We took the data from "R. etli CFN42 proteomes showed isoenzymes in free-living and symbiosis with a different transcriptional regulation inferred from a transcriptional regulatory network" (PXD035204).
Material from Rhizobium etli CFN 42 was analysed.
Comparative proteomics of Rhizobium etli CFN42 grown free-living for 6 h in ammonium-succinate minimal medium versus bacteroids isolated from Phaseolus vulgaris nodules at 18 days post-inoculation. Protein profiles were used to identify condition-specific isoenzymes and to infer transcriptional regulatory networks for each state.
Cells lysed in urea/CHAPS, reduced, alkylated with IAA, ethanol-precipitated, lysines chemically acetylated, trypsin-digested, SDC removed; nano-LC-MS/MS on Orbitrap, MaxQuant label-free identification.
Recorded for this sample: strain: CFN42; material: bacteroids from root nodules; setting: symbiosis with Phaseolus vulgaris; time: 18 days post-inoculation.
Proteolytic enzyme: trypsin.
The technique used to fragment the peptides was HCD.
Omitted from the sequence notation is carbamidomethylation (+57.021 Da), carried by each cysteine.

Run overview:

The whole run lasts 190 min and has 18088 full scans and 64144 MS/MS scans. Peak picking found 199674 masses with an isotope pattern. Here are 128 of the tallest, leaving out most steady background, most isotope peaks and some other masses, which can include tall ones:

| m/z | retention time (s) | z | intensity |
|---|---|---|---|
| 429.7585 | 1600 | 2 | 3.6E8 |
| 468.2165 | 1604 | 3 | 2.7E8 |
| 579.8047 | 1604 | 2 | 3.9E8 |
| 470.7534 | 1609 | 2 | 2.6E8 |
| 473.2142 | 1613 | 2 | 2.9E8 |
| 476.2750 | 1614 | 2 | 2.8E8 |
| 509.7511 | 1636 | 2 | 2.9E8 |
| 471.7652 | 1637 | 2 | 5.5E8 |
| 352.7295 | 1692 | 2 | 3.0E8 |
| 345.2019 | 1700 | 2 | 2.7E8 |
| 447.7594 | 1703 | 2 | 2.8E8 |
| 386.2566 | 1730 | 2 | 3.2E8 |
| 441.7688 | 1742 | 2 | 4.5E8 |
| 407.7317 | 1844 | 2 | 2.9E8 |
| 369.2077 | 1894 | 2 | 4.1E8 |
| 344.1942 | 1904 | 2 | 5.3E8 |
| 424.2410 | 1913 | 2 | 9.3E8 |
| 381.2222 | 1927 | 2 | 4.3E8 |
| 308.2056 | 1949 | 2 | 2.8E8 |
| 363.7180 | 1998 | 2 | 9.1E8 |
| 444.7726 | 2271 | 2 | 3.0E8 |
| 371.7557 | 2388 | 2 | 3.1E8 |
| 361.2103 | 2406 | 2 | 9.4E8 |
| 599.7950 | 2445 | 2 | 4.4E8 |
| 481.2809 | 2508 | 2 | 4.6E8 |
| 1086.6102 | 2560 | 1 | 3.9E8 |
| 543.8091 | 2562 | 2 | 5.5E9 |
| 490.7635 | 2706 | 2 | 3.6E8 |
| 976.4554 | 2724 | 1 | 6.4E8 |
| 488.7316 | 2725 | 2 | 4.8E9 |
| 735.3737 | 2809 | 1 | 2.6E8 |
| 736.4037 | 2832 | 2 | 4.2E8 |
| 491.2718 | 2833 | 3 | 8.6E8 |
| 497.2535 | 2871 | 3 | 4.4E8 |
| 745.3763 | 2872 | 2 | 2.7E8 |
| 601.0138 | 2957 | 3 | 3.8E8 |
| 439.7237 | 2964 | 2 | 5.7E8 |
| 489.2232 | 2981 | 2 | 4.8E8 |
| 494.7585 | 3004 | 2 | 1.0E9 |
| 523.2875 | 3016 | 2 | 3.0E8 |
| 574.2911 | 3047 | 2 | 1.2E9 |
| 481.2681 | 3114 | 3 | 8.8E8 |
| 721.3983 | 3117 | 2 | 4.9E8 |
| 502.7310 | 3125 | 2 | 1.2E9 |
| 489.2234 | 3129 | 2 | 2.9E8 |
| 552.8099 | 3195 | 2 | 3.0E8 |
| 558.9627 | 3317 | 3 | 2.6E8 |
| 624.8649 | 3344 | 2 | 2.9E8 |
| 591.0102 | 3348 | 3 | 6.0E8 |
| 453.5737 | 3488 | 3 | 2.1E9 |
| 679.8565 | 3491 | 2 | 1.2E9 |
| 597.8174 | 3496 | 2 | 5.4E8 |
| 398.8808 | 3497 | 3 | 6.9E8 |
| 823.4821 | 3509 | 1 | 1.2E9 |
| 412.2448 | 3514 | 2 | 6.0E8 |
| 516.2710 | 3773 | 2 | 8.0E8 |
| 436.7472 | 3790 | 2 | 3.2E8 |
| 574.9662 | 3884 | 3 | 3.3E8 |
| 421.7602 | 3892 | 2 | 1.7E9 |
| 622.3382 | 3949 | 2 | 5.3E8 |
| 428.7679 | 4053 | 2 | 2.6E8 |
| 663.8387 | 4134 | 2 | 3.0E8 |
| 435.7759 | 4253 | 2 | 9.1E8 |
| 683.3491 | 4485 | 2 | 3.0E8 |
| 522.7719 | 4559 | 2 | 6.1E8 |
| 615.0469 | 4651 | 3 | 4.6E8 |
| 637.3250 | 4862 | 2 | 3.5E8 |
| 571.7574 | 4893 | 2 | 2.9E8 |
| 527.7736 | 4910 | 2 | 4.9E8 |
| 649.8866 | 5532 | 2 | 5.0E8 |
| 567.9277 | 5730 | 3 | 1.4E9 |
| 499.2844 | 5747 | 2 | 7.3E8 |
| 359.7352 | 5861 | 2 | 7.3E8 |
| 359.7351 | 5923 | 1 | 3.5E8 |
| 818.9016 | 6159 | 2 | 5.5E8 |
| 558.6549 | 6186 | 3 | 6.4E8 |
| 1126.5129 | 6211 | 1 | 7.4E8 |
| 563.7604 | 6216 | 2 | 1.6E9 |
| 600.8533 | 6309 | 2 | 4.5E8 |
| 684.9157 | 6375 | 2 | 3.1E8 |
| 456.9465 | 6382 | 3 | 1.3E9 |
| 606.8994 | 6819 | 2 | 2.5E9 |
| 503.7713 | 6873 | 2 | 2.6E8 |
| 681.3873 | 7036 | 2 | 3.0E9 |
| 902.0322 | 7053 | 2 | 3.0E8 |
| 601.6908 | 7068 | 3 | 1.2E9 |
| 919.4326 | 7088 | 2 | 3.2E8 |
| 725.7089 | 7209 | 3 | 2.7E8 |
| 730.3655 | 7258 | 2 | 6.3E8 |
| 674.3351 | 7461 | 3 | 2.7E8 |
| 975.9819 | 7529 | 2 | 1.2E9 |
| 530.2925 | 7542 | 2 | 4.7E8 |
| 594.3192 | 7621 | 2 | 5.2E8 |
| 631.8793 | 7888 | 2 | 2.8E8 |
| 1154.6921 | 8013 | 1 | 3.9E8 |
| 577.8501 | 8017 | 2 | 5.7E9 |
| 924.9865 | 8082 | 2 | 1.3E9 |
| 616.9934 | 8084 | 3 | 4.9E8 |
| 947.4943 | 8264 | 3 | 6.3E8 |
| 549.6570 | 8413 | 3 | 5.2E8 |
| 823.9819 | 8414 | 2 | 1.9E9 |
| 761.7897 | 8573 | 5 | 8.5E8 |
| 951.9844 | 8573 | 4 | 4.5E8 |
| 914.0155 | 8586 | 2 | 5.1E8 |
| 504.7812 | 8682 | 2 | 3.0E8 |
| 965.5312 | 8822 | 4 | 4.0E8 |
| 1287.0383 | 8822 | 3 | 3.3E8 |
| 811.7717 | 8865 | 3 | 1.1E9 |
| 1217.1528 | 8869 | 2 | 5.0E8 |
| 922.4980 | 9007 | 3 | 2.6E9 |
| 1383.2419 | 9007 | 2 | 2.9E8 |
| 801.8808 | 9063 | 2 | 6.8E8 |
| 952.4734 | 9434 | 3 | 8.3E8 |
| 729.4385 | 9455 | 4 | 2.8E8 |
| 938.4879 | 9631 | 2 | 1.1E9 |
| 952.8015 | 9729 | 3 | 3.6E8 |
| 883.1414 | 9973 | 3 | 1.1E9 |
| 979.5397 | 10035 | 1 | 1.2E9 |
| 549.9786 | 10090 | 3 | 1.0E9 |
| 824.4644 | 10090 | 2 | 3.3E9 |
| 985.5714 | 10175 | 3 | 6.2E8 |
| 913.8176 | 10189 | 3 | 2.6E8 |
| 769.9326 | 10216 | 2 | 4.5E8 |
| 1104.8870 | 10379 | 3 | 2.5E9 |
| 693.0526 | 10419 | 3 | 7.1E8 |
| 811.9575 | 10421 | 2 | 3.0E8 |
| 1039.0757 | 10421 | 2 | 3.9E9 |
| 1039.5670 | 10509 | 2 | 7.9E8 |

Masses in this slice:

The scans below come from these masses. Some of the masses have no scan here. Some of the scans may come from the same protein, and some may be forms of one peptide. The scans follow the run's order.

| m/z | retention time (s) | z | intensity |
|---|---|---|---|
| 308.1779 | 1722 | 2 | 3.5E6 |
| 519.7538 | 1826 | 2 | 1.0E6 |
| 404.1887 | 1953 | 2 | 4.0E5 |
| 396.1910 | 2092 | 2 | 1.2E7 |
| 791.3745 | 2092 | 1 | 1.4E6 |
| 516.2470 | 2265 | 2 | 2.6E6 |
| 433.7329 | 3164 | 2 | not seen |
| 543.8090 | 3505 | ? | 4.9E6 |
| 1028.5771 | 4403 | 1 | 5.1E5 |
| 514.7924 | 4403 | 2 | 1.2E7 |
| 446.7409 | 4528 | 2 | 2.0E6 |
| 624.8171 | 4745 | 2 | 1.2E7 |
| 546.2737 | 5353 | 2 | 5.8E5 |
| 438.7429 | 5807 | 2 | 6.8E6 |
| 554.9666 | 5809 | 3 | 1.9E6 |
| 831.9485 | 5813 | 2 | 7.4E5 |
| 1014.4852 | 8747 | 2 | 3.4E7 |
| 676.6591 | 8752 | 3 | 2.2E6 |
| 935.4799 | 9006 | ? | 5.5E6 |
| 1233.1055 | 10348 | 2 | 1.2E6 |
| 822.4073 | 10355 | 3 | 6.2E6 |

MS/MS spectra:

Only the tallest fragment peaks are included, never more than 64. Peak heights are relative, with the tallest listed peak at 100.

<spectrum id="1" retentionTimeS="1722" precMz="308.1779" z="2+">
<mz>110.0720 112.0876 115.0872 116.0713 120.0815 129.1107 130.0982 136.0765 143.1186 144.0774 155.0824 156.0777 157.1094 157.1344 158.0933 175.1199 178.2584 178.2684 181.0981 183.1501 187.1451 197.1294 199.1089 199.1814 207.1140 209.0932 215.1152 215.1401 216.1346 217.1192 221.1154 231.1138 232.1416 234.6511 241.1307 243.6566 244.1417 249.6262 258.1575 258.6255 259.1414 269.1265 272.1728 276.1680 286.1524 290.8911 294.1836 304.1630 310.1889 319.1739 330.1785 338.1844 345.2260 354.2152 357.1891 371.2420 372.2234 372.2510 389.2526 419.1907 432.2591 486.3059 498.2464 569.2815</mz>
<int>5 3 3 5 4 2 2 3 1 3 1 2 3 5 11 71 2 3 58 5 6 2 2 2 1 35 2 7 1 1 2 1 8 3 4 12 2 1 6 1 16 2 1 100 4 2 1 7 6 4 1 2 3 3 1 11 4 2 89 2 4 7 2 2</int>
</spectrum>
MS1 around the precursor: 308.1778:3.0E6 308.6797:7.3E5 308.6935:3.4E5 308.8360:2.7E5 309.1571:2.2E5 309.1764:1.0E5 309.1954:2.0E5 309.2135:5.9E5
Peptide call: not identified

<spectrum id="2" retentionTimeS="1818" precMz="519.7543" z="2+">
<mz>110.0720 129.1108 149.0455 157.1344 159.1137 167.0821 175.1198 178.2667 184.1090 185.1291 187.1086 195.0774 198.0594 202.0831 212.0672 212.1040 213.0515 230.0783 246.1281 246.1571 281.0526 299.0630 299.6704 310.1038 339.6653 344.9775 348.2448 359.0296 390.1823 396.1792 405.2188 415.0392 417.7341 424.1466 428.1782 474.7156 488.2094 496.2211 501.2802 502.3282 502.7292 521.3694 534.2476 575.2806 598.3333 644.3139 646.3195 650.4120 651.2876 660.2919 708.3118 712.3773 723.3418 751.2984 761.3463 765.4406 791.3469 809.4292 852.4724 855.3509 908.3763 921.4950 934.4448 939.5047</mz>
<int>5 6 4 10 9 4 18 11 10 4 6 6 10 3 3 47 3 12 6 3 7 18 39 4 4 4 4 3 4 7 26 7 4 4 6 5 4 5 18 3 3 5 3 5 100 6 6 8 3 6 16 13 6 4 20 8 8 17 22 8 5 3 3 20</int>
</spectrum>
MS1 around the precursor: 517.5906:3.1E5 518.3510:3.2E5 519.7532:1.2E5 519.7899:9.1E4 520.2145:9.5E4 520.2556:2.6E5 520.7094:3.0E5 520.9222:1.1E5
Peptide call: DNPNPPASAR (0.99)
From: Probable transcriptional regulator protein, TetR family (RHE_CH03249, Q2K573)
Assignments:
y1+ 175.1198
int. NP-CO 184.1090
a2+ 202.0831
b2-H2O+ 212.0672
int. NP 212.1040
b2-NH3+ 213.0515
b2+ 230.0783
y2+ 246.1571
y6++ 299.6704
b3-NH3+ 310.1038
y8++ 405.2188
b4-NH3+ 424.1466
y5+ 501.2802
y6+ 598.3333
y7+ 712.3773
y8+ 809.4292
Another precursor seems to contribute: MM[Oxidation]DAAEAER, 2+, precursor 520.21. Ions: y5+ 575.2806, y6+ 646.3195, y7+ 761.3463, y8+ 908.3763

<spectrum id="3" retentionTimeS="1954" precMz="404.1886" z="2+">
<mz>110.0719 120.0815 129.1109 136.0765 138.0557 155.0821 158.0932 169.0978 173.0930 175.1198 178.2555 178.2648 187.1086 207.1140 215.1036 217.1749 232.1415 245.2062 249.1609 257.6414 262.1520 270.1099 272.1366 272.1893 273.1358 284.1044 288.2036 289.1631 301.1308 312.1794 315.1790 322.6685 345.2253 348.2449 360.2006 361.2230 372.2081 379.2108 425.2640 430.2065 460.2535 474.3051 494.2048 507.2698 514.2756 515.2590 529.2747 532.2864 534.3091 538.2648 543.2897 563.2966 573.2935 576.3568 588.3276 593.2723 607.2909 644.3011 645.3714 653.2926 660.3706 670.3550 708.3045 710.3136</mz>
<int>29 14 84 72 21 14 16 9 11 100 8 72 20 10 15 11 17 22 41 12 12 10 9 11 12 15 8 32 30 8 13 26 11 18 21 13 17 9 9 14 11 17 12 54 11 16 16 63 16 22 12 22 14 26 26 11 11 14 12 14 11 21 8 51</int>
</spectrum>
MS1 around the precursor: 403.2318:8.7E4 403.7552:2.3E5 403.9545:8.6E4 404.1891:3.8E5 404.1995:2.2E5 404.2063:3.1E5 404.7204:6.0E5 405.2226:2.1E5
Peptide call: AEM[Oxidation]DAVR (0.90)
From: UDP-N-acetylenolpyruvoylglucosamine reductase (murB, Q2K6C3)
Assignments:
y1-NH3+ 158.0932
a2+ 173.0930
y1+ 175.1198
y3+ 345.2253
y4+ 460.2535
y5-CH4SO+ 543.2897
y5+ 607.2909

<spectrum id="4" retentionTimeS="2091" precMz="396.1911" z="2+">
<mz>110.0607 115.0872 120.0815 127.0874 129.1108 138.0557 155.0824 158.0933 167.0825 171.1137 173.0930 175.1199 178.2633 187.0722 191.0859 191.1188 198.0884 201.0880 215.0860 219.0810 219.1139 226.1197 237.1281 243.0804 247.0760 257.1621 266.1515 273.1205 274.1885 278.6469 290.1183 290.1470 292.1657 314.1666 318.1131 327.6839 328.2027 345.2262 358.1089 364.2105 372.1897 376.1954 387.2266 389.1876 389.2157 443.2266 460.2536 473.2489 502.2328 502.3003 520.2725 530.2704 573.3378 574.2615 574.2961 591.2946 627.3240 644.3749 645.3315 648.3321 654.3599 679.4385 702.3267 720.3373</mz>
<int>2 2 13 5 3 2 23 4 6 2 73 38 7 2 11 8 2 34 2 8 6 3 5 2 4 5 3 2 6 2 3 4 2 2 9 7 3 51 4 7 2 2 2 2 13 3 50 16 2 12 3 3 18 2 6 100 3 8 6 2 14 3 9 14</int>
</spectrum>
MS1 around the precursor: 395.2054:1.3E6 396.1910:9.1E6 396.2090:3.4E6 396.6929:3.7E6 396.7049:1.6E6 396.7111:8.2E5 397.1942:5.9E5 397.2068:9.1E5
Compared with scan 3, this peptide measures about 16.00 Da lighter. Recurring here: scan 3's y1+, y3+ and y4+. Shifted by that mass: that scan's y5+ to 591.2946.
Peptide call: AEMDAVR (0.99)
From: UDP-N-acetylenolpyruvoylglucosamine reductase (murB, Q2K6C3)
Assignments:
y1-NH3+ 158.0933
int. AV 171.1137
a2+ 173.0930
y1+ 175.1199
int. DA 187.0722
b2+ 201.0880
int. MD-CO 219.0810
int. MD 247.0760
y2-NH3+ 257.1621
y2+ 274.1885
int. MDA 318.1131
y3-NH3+ 328.2027
y3+ 345.2262
y4-NH3+ 443.2266
y4+ 460.2536
y5+ 591.2946
y6-H2O+ 702.3267
y6+ 720.3373
Another precursor seems to contribute: FATPNSR, 2+, precursor 396.71. Ions: b2+ 219.1139, y3+ 376.1954, y4+ 473.2489, y5+ 574.2961, y6+ 645.3315

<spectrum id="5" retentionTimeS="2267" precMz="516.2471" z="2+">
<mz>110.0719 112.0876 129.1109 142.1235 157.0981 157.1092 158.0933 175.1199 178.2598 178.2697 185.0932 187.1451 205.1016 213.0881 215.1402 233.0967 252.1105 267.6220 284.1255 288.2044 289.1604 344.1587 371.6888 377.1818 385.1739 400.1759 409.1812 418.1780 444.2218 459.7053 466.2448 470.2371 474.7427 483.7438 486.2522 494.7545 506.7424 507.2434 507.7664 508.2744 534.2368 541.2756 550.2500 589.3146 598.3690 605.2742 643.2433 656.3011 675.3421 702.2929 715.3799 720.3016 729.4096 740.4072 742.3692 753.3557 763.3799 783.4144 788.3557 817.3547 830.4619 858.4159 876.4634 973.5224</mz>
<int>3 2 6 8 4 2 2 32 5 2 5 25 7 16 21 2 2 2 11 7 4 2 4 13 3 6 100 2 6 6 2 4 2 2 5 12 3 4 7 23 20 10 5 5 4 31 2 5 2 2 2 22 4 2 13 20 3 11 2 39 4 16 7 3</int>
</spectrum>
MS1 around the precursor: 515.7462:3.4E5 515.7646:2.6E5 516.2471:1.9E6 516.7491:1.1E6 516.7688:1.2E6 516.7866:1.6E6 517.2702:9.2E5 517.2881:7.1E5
Peptide call: ITPDAPM[Oxidation]DR (0.99)
From: UDP-N-acetylenolpyruvoylglucosamine reductase (murB, Q2K6C3)
Assignments:
imm(R-NH3) 112.0876
y1-H2O+ 157.1092
y1-NH3+ 158.0933
y1+ 175.1199
int. PD-CO 185.0932
a2+ 187.1451
int. PD 213.0881
b2+ 215.1402
y4++ 267.6220
int. PDA 284.1255
y7-CH4SO++ 377.1818
int. TPDA 385.1739
y7-H2O++ 400.1759
y7++ 409.1812
y8++ 459.7053
y4-CH4SO+ 470.2371
parent-H2O++ 507.2434
y4+ 534.2368
y5-CH4SO+ 541.2756
y5+ 605.2742
int. PDAPM[Oxidation]D 643.2433
y6-CH4SO+ 656.3011
y6-H2O+ 702.2929
y6+ 720.3016
y7-CH4SO+ 753.3557
y7+ 817.3547

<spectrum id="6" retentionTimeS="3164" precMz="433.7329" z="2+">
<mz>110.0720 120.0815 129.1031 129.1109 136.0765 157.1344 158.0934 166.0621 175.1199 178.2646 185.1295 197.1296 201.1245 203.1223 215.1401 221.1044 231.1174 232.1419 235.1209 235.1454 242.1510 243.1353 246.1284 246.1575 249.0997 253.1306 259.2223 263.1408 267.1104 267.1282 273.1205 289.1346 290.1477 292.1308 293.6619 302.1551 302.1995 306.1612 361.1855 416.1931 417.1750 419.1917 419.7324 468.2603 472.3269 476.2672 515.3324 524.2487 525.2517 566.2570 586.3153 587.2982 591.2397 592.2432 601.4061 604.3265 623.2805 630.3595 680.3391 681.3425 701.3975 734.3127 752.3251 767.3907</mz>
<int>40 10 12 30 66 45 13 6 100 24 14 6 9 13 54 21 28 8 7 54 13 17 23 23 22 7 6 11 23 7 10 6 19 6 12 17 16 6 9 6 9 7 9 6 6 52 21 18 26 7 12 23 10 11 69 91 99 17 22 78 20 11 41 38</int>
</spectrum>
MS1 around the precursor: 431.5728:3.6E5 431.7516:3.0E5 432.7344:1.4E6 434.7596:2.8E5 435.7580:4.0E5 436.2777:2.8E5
Peptide call: VYQGIMR (0.99)
From: Probable transcriptional regulator protein, TetR family (RHE_CH03249, Q2K573)
Assignments:
imm(Y) 136.0765
y1-NH3+ 158.0934
y1+ 175.1199
a2+ 235.1454
b2+ 263.1408
y2-NH3+ 289.1346
int. GIM 302.1551
y2+ 306.1612
y4+ 476.2672
y5-NH3+ 587.2982
y5+ 604.3265
y6+ 767.3907

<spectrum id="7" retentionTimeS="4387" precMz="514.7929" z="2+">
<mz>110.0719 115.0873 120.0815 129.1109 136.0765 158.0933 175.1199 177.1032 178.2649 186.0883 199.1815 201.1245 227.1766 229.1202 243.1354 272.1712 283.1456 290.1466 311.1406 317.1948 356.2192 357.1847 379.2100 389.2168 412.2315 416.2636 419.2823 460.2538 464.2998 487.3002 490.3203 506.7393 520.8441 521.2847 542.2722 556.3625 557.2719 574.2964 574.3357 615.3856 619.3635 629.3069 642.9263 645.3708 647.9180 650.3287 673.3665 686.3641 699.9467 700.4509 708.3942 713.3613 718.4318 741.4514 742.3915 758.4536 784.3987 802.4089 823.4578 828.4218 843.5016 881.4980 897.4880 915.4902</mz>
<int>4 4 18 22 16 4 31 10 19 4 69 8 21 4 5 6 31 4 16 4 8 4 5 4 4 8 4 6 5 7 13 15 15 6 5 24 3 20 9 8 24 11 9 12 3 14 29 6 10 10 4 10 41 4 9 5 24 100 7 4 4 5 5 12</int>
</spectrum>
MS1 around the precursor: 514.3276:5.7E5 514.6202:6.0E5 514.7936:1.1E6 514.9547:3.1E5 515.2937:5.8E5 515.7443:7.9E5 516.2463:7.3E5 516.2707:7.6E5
Peptide call: LIEVNAVDR (0.99)
From: UDP-N-acetylenolpyruvoylglucosamine reductase (murB, Q2K6C3)
Assignments:
y1-NH3+ 158.0933
y1+ 175.1199
int. NA 186.0883
a2+ 199.1815
int. EV-CO 201.1245
b2+ 227.1766
int. EV 229.1202
int. IE 243.1354
y2+ 290.1466
b3+ 356.2192
y3+ 389.2168
y4+ 460.2538
y5-NH3+ 557.2719
y5+ 574.2964
y6+ 673.3665
y7-H2O+ 784.3987
y7+ 802.4089
y8-H2O+ 897.4880
y8+ 915.4902
Another precursor seems to contribute: LRAENEALASAVAAR, 3+, precursor 514.62. Ions: y3+ 317.1948, y4+ 416.2636, y5+ 487.3002, y6+ 574.3357, y7+ 645.3708, b6+ 713.3613, y8+ 758.4536

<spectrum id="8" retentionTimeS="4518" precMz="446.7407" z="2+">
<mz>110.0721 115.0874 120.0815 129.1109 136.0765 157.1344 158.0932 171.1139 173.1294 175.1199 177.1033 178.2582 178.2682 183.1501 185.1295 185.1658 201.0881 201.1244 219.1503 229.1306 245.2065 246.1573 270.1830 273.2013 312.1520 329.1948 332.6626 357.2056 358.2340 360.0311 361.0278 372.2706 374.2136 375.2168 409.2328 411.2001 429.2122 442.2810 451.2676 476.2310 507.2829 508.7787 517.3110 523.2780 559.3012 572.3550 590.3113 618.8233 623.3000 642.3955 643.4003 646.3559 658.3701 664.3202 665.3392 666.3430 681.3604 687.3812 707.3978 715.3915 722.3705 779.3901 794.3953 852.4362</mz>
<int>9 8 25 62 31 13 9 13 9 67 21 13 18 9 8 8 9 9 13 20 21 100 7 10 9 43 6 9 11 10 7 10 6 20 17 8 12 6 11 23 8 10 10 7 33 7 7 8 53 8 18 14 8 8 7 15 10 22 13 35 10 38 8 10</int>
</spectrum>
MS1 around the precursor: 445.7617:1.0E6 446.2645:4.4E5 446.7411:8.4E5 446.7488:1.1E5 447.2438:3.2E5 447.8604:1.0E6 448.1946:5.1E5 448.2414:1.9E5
Peptide call: LGVFM[Oxidation]PGR (0.99)
From: UDP-N-acetylenolpyruvoylglucosamine reductase (murB, Q2K6C3)
Assignments:
imm(F) 120.0815
y1-NH3+ 158.0932
b2+ 171.1139
y1+ 175.1199
b3+ 270.1830
y5++ 312.1520
y3+ 329.1948
y4+ 476.2310
y5-CH4SO+ 559.3012
y5+ 623.3000
y6-CH4SO+ 658.3701
y7-CH4SO+ 715.3915
y6+ 722.3705
y7+ 779.3901

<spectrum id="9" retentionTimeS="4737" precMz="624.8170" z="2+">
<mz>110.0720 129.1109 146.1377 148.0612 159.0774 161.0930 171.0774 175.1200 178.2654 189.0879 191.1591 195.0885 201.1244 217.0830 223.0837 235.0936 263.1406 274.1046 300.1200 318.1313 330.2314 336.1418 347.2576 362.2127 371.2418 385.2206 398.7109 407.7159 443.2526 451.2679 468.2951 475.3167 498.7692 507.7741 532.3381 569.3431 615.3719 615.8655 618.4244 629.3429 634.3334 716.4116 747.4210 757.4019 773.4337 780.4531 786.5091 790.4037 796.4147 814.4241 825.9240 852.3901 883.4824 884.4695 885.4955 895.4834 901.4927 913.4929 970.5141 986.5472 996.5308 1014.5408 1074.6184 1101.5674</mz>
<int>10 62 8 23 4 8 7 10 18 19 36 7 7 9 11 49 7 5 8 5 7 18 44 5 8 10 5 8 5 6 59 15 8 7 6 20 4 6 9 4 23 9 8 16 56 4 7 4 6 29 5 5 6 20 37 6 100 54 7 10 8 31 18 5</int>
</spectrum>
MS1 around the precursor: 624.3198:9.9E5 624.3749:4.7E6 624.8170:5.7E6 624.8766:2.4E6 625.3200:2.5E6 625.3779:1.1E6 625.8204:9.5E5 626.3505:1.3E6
Peptide call: EVRPFQGVTSE (0.99)
From: UDP-N-acetylenolpyruvoylglucosamine reductase (murB, Q2K6C3)
Assignments:
y1+ 148.0612
a2+ 201.1244
y2-H2O+ 217.0830
y2+ 235.0936
y3-H2O+ 318.1313
y3+ 336.1418
b3+ 385.2206
b7-H2O++ 398.7109
b7++ 407.7159
b9-H2O++ 498.7692
b9++ 507.7741
b5+ 629.3429
b6+ 757.4019
b7-H2O+ 796.4147
b7+ 814.4241
a8+ 885.4955
b8-H2O+ 895.4834
b8+ 913.4929
a9+ 986.5472
b9-H2O+ 996.5308
b9+ 1014.5408
b10+ 1101.5674

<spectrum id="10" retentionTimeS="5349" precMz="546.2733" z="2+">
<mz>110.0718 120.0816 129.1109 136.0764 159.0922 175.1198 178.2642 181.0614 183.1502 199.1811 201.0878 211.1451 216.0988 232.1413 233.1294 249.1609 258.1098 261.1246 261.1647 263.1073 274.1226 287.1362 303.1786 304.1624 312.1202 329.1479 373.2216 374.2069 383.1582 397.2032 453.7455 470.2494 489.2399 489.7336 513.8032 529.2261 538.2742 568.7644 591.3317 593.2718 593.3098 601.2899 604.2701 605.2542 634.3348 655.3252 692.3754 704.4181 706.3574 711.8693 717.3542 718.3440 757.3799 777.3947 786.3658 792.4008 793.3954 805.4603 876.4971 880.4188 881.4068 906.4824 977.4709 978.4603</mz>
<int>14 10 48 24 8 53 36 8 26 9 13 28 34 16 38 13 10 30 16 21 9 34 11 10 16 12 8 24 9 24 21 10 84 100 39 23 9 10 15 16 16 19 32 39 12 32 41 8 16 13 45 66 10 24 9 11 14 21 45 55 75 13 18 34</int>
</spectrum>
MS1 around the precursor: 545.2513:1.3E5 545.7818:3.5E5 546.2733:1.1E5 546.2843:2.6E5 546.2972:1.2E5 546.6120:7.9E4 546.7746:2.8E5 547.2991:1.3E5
Peptide call: LPYLDGEQ[Deamidated]R (0.60)
From: Phosphatase protein (RHE_CH03318, Q2K504), if the peptide is right
Assignments:
imm(Y) 136.0764
y1+ 175.1198
a2+ 183.1502
b2+ 211.1451
y2-NH3+ 287.1362
y2+ 304.1624
b3+ 374.2069
int. PYLD 489.2399
y8++ 489.7336
y5+ 605.2542
y6+ 718.3440
y7+ 881.4068
y8+ 978.4603

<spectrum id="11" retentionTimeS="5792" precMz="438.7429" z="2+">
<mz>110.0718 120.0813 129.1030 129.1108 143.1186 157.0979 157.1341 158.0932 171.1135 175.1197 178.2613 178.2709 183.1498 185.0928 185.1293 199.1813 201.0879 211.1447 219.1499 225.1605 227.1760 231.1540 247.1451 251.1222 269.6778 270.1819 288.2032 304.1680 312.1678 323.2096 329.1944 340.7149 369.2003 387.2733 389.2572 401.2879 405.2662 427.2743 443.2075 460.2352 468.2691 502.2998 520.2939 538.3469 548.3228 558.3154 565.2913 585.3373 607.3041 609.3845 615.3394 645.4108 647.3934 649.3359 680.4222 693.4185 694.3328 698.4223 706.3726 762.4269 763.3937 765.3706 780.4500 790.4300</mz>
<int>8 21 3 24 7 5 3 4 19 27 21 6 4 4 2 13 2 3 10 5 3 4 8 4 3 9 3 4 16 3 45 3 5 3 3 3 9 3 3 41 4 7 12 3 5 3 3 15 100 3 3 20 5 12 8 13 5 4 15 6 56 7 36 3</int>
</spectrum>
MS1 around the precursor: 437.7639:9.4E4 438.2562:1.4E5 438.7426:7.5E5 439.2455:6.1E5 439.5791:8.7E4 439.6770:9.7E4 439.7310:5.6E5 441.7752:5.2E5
Relative to scan 8, the neutral mass is about 16.00 Da lighter. Recurring here: that scan's b2+, b3+, y1+ and y3+. Moved by the same mass: that scan's y4+ to 460.2352, y5+ to 607.3041, y6+ to 706.3726, y7+ to 763.3937.
Peptide call: LGVFMPGR (0.99)
From: UDP-N-acetylenolpyruvoylglucosamine reductase (murB, Q2K6C3)
Assignments:
imm(F) 120.0813
int. GV-CO 129.1030
a2+ 143.1186
int. GV 157.0979
y1-NH3+ 158.0932
b2+ 171.1135
y1+ 175.1197
int. VF-CO 219.1499
int. VF 247.1451
b3+ 270.1819
int. GVF 304.1680
y3-NH3+ 312.1678
y3+ 329.1944
y4-NH3+ 443.2075
y4+ 460.2352
y5+ 607.3041
y6+ 706.3726
y7+ 763.3937

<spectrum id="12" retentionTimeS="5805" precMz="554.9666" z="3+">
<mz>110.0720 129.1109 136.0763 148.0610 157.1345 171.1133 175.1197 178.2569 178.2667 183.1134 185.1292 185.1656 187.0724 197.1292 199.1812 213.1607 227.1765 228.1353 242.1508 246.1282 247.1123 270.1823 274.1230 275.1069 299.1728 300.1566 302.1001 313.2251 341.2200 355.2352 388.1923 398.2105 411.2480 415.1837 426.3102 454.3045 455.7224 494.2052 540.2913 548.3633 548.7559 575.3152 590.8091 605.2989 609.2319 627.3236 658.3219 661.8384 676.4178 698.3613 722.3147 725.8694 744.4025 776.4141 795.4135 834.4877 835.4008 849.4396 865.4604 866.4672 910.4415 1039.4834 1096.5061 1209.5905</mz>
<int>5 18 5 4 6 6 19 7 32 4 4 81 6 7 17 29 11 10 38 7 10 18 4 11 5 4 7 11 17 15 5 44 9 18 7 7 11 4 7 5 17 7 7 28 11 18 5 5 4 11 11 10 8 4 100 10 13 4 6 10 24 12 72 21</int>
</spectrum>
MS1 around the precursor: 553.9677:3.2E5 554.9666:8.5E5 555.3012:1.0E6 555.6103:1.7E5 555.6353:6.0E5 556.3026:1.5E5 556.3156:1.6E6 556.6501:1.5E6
Peptide call: LVGAILGEDPASEHVR (0.99)
From: Probable transcriptional regulator protein, TetR family (RHE_CH03249, Q2K573)
Assignments:
imm(H) 110.0720
int. AI-CO 157.1345
int. LG 171.1133
y1+ 175.1197
int. AI 185.1292
a2+ 185.1656
int. GE 187.0724
int. IL-CO 199.1812
b2+ 213.1607
int. IL 227.1765
int. VGA 228.1353
int. GAI 242.1508
b3+ 270.1823
int. LGE 300.1566
int. GED 302.1001
a4+ 313.2251
b4+ 341.2200
int. GAIL 355.2352
y7++ 398.2105
y3+ 411.2480
int. LGED 415.1837
a5+ 426.3102
b5+ 454.3045
y8++ 455.7224
y4+ 540.2913
y10++ 548.7559
y11++ 605.2989
y5+ 627.3236
y12++ 661.8384
y6+ 698.3613
y14++ 725.8694
y7+ 795.4135
y8+ 910.4415
y9+ 1039.4834
y10+ 1096.5061
y11+ 1209.5905

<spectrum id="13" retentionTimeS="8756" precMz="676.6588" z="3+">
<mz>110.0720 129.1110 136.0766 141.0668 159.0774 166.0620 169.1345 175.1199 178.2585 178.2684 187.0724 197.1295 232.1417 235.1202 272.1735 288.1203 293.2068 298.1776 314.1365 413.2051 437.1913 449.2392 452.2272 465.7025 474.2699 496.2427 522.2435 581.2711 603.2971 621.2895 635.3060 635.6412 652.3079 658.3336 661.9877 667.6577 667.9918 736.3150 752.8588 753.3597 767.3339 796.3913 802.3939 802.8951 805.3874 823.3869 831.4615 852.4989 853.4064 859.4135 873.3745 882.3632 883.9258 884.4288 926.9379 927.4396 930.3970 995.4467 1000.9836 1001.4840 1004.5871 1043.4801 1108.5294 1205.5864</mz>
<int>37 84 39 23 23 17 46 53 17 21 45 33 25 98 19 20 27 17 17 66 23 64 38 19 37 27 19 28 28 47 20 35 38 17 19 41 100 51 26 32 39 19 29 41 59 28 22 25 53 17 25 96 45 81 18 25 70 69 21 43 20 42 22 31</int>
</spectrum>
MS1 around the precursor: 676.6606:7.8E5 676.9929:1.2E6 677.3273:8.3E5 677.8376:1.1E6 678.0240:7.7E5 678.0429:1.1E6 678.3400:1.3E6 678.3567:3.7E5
Peptide call: TTEIASGYPLLDDAEGYGR (0.99)
From: Phosphatase protein (RHE_CH03318, Q2K504)
Assignments:
imm(Y) 136.0766
y1+ 175.1199
y2+ 232.1417
b3-H2O+ 314.1365
y4+ 452.2272
y5+ 581.2711
b6+ 603.2971
y6+ 652.3079
y7+ 767.3339
b8+ 823.3869
y8+ 882.3632
y9+ 995.4467
y10+ 1108.5294
y11+ 1205.5864

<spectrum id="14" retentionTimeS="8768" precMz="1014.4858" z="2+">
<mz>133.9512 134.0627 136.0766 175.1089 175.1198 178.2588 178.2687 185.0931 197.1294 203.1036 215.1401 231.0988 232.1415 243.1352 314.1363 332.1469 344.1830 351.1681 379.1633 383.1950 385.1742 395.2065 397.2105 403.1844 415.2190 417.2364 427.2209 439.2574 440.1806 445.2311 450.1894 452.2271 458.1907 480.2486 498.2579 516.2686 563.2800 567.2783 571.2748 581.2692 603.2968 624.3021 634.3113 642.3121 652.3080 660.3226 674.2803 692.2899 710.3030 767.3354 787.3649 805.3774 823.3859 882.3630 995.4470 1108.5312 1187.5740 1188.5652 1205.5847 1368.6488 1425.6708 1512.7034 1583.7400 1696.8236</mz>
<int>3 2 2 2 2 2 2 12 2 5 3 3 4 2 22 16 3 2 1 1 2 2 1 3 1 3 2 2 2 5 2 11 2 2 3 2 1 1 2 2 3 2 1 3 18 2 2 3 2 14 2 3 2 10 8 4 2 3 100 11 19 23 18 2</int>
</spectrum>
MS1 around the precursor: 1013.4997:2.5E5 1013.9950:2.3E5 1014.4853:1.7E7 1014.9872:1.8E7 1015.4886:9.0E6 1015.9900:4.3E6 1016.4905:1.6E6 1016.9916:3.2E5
The same neutral mass as scan 13, in a different charge state and at about the same time. Recurring here: scan 13's y4+, y5+, y6+, y7+, y8+, y9+, y10+ and y11+.
Peptide call: TTEIASGYPLLDDAEGYGR (0.99)
From: Phosphatase protein (RHE_CH03318, Q2K504)
Assignments:
imm(Y) 136.0766
a2+ 175.1089
y1+ 175.1198
b2-H2O+ 185.0931
b2+ 203.1036
int. EI-CO 215.1401
int. TE 231.0988
y2+ 232.1415
int. EI 243.1352
b3-H2O+ 314.1363
b3+ 332.1469
int. TEI 344.1830
int. ASGY 379.1633
y3+ 395.2065
int. TEIA 415.2190
a4+ 417.2364
b4-H2O+ 427.2209
int. PLLD 439.2574
b4+ 445.2311
y4+ 452.2271
b5-H2O+ 498.2579
b5+ 516.2686
y5+ 581.2692
b6+ 603.2968
b7-H2O+ 642.3121
y6+ 652.3080
b7+ 660.3226
y7+ 767.3354
b8-H2O+ 805.3774
b8+ 823.3859
y8+ 882.3630
y9+ 995.4470
y10+ 1108.5312
y11-H2O+ 1187.5740
y11-NH3+ 1188.5652
y11+ 1205.5847
y12+ 1368.6488
y13+ 1425.6708
y14+ 1512.7034
y15+ 1583.7400
y16+ 1696.8236

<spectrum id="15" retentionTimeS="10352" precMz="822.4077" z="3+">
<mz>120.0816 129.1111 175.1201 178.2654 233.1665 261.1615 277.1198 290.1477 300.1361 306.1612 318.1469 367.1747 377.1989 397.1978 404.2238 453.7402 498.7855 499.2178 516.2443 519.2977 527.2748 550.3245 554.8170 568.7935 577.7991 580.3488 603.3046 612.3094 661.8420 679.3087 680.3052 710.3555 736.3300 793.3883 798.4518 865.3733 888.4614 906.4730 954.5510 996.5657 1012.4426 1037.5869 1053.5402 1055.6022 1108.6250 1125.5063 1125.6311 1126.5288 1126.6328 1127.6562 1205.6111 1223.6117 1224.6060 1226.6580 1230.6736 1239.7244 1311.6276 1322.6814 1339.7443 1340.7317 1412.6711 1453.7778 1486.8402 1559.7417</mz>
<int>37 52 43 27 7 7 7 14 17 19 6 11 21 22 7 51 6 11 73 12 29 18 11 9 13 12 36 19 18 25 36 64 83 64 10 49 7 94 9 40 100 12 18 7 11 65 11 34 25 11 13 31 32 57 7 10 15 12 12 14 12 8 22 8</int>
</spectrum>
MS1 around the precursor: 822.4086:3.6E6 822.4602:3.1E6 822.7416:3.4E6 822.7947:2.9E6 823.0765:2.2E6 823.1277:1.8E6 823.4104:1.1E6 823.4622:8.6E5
Peptide call: HSAAPTDLIFTSVLFEGYPEDR (0.99)
From: UDP-N-acetylenolpyruvoylglucosamine reductase (murB, Q2K6C3)
Assignments:
imm(F) 120.0816
y1+ 175.1201
int. IF-CO 233.1665
int. IF 261.1615
int. FE 277.1198
y2+ 290.1477
int. GYP 318.1469
b4+ 367.1747
b8++ 397.1978
b9++ 453.7402
y4-NH3+ 499.2178
y4+ 516.2443
b10++ 527.2748
b11-H2O++ 568.7935
b11++ 577.7991
b12-H2O++ 612.3094
b13-H2O++ 661.8420
y5+ 679.3087
b7+ 680.3052
y6+ 736.3300
b8+ 793.3883
y7+ 865.3733
b9-H2O+ 888.4614
b9+ 906.4730
y8+ 1012.4426
b10+ 1053.5402
b12-H2O+ 1223.6117
y10+ 1224.6060
y11+ 1311.6276
b13-H2O+ 1322.6814
y12+ 1412.6711
b14+ 1453.7778
y13+ 1559.7417

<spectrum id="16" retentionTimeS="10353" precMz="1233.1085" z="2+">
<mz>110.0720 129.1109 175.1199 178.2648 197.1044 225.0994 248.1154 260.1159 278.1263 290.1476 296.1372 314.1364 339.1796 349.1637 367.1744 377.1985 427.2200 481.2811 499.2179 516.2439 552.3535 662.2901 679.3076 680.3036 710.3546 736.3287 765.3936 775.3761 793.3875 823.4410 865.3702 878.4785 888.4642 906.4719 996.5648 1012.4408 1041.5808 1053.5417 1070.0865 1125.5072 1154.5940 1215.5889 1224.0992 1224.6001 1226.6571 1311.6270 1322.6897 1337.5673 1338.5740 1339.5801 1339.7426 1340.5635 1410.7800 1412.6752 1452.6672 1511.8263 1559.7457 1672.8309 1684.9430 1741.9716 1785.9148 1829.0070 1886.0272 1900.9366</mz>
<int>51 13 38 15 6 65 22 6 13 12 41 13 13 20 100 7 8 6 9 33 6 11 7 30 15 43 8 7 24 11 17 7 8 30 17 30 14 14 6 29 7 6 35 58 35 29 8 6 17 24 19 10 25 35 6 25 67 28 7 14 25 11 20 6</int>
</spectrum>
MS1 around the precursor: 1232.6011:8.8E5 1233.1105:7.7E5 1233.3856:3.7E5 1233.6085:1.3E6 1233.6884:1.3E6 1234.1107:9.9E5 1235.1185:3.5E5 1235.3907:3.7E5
Same neutral mass as scan 15, at another charge and at about the same time. Recurring here: scan 15's y5+, y6+, y7+, y8+, y10+, y11+, y12+ and y13+.
Peptide call: HSAAPTDLIFTSVLFEGYPEDR (0.99)
From: UDP-N-acetylenolpyruvoylglucosamine reductase (murB, Q2K6C3)
Assignments:
imm(H) 110.0720
y1+ 175.1199
a2+ 197.1044
b2+ 225.0994
b3-H2O+ 278.1263
y2+ 290.1476
b3+ 296.1372
int. PTD 314.1364
a4+ 339.1796
b4-H2O+ 349.1637
b4+ 367.1744
int. PTDL 427.2200
y4-NH3+ 499.2179
y4+ 516.2439
b7-H2O+ 662.2901
y5+ 679.3076
b7+ 680.3036
y6+ 736.3287
a8+ 765.3936
b8-H2O+ 775.3761
b8+ 793.3875
y7+ 865.3702
a9+ 878.4785
b9-H2O+ 888.4642
b9+ 906.4719
y8+ 1012.4408
b10+ 1053.5417
b11+ 1154.5940
parent-H2O++ 1224.0992
y10+ 1224.6001
y11+ 1311.6270
b13-H2O+ 1322.6897
y12+ 1412.6752
y13+ 1559.7457
y14+ 1672.8309
y15+ 1785.9148
y16+ 1900.9366

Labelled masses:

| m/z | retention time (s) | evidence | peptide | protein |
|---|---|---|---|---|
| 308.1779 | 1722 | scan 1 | unknown | - |
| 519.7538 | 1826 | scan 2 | DNPNPPASAR | Probable transcriptional regulator protein, TetR family (Q2K573) |
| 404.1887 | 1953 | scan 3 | AEM[Oxidation]DAVR | murB |
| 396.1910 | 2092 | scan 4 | AEMDAVR | murB |
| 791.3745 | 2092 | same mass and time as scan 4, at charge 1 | AEMDAVR | murB |
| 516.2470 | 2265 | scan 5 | ITPDAPM[Oxidation]DR | murB |
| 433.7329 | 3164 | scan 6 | VYQGIMR | Probable transcriptional regulator protein, TetR family (Q2K573) |
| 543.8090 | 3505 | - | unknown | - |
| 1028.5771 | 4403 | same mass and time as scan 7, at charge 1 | LIEVNAVDR | murB |
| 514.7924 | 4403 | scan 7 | LIEVNAVDR | murB |
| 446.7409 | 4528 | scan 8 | LGVFM[Oxidation]PGR | murB |
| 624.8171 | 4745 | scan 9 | EVRPFQGVTSE | murB |
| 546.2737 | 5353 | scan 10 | LPYLDGEQ[Deamidated]R (uncertain) | Phosphatase protein (Q2K504), if the peptide is right |
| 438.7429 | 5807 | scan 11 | LGVFMPGR | murB |
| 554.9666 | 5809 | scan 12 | LVGAILGEDPASEHVR | Probable transcriptional regulator protein, TetR family (Q2K573) |
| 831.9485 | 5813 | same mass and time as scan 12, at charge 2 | LVGAILGEDPASEHVR | Probable transcriptional regulator protein, TetR family (Q2K573) |
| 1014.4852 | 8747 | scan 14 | TTEIASGYPLLDDAEGYGR | Phosphatase protein (Q2K504) |
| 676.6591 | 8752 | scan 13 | TTEIASGYPLLDDAEGYGR | Phosphatase protein (Q2K504) |
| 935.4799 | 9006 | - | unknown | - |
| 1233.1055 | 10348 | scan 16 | HSAAPTDLIFTSVLFEGYPEDR | murB |
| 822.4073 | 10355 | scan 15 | HSAAPTDLIFTSVLFEGYPEDR | murB |

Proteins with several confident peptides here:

- Scans 2, 6 and 12: 3 peptides of Probable transcriptional regulator protein, TetR family (RHE_CH03249, Q2K573). These scans cover residues 6-15, 148-154 and 163-178 of its 234 residues.
- Scans 3, 4, 5, 7, 8, 9, 11, 15 and 16: 6 peptides of UDP-N-acetylenolpyruvoylglucosamine reductase (murB, Q2K6C3). These scans cover residues 24-32, 158-166, 184-205, 210-216 and 306-324 of its 324 residues.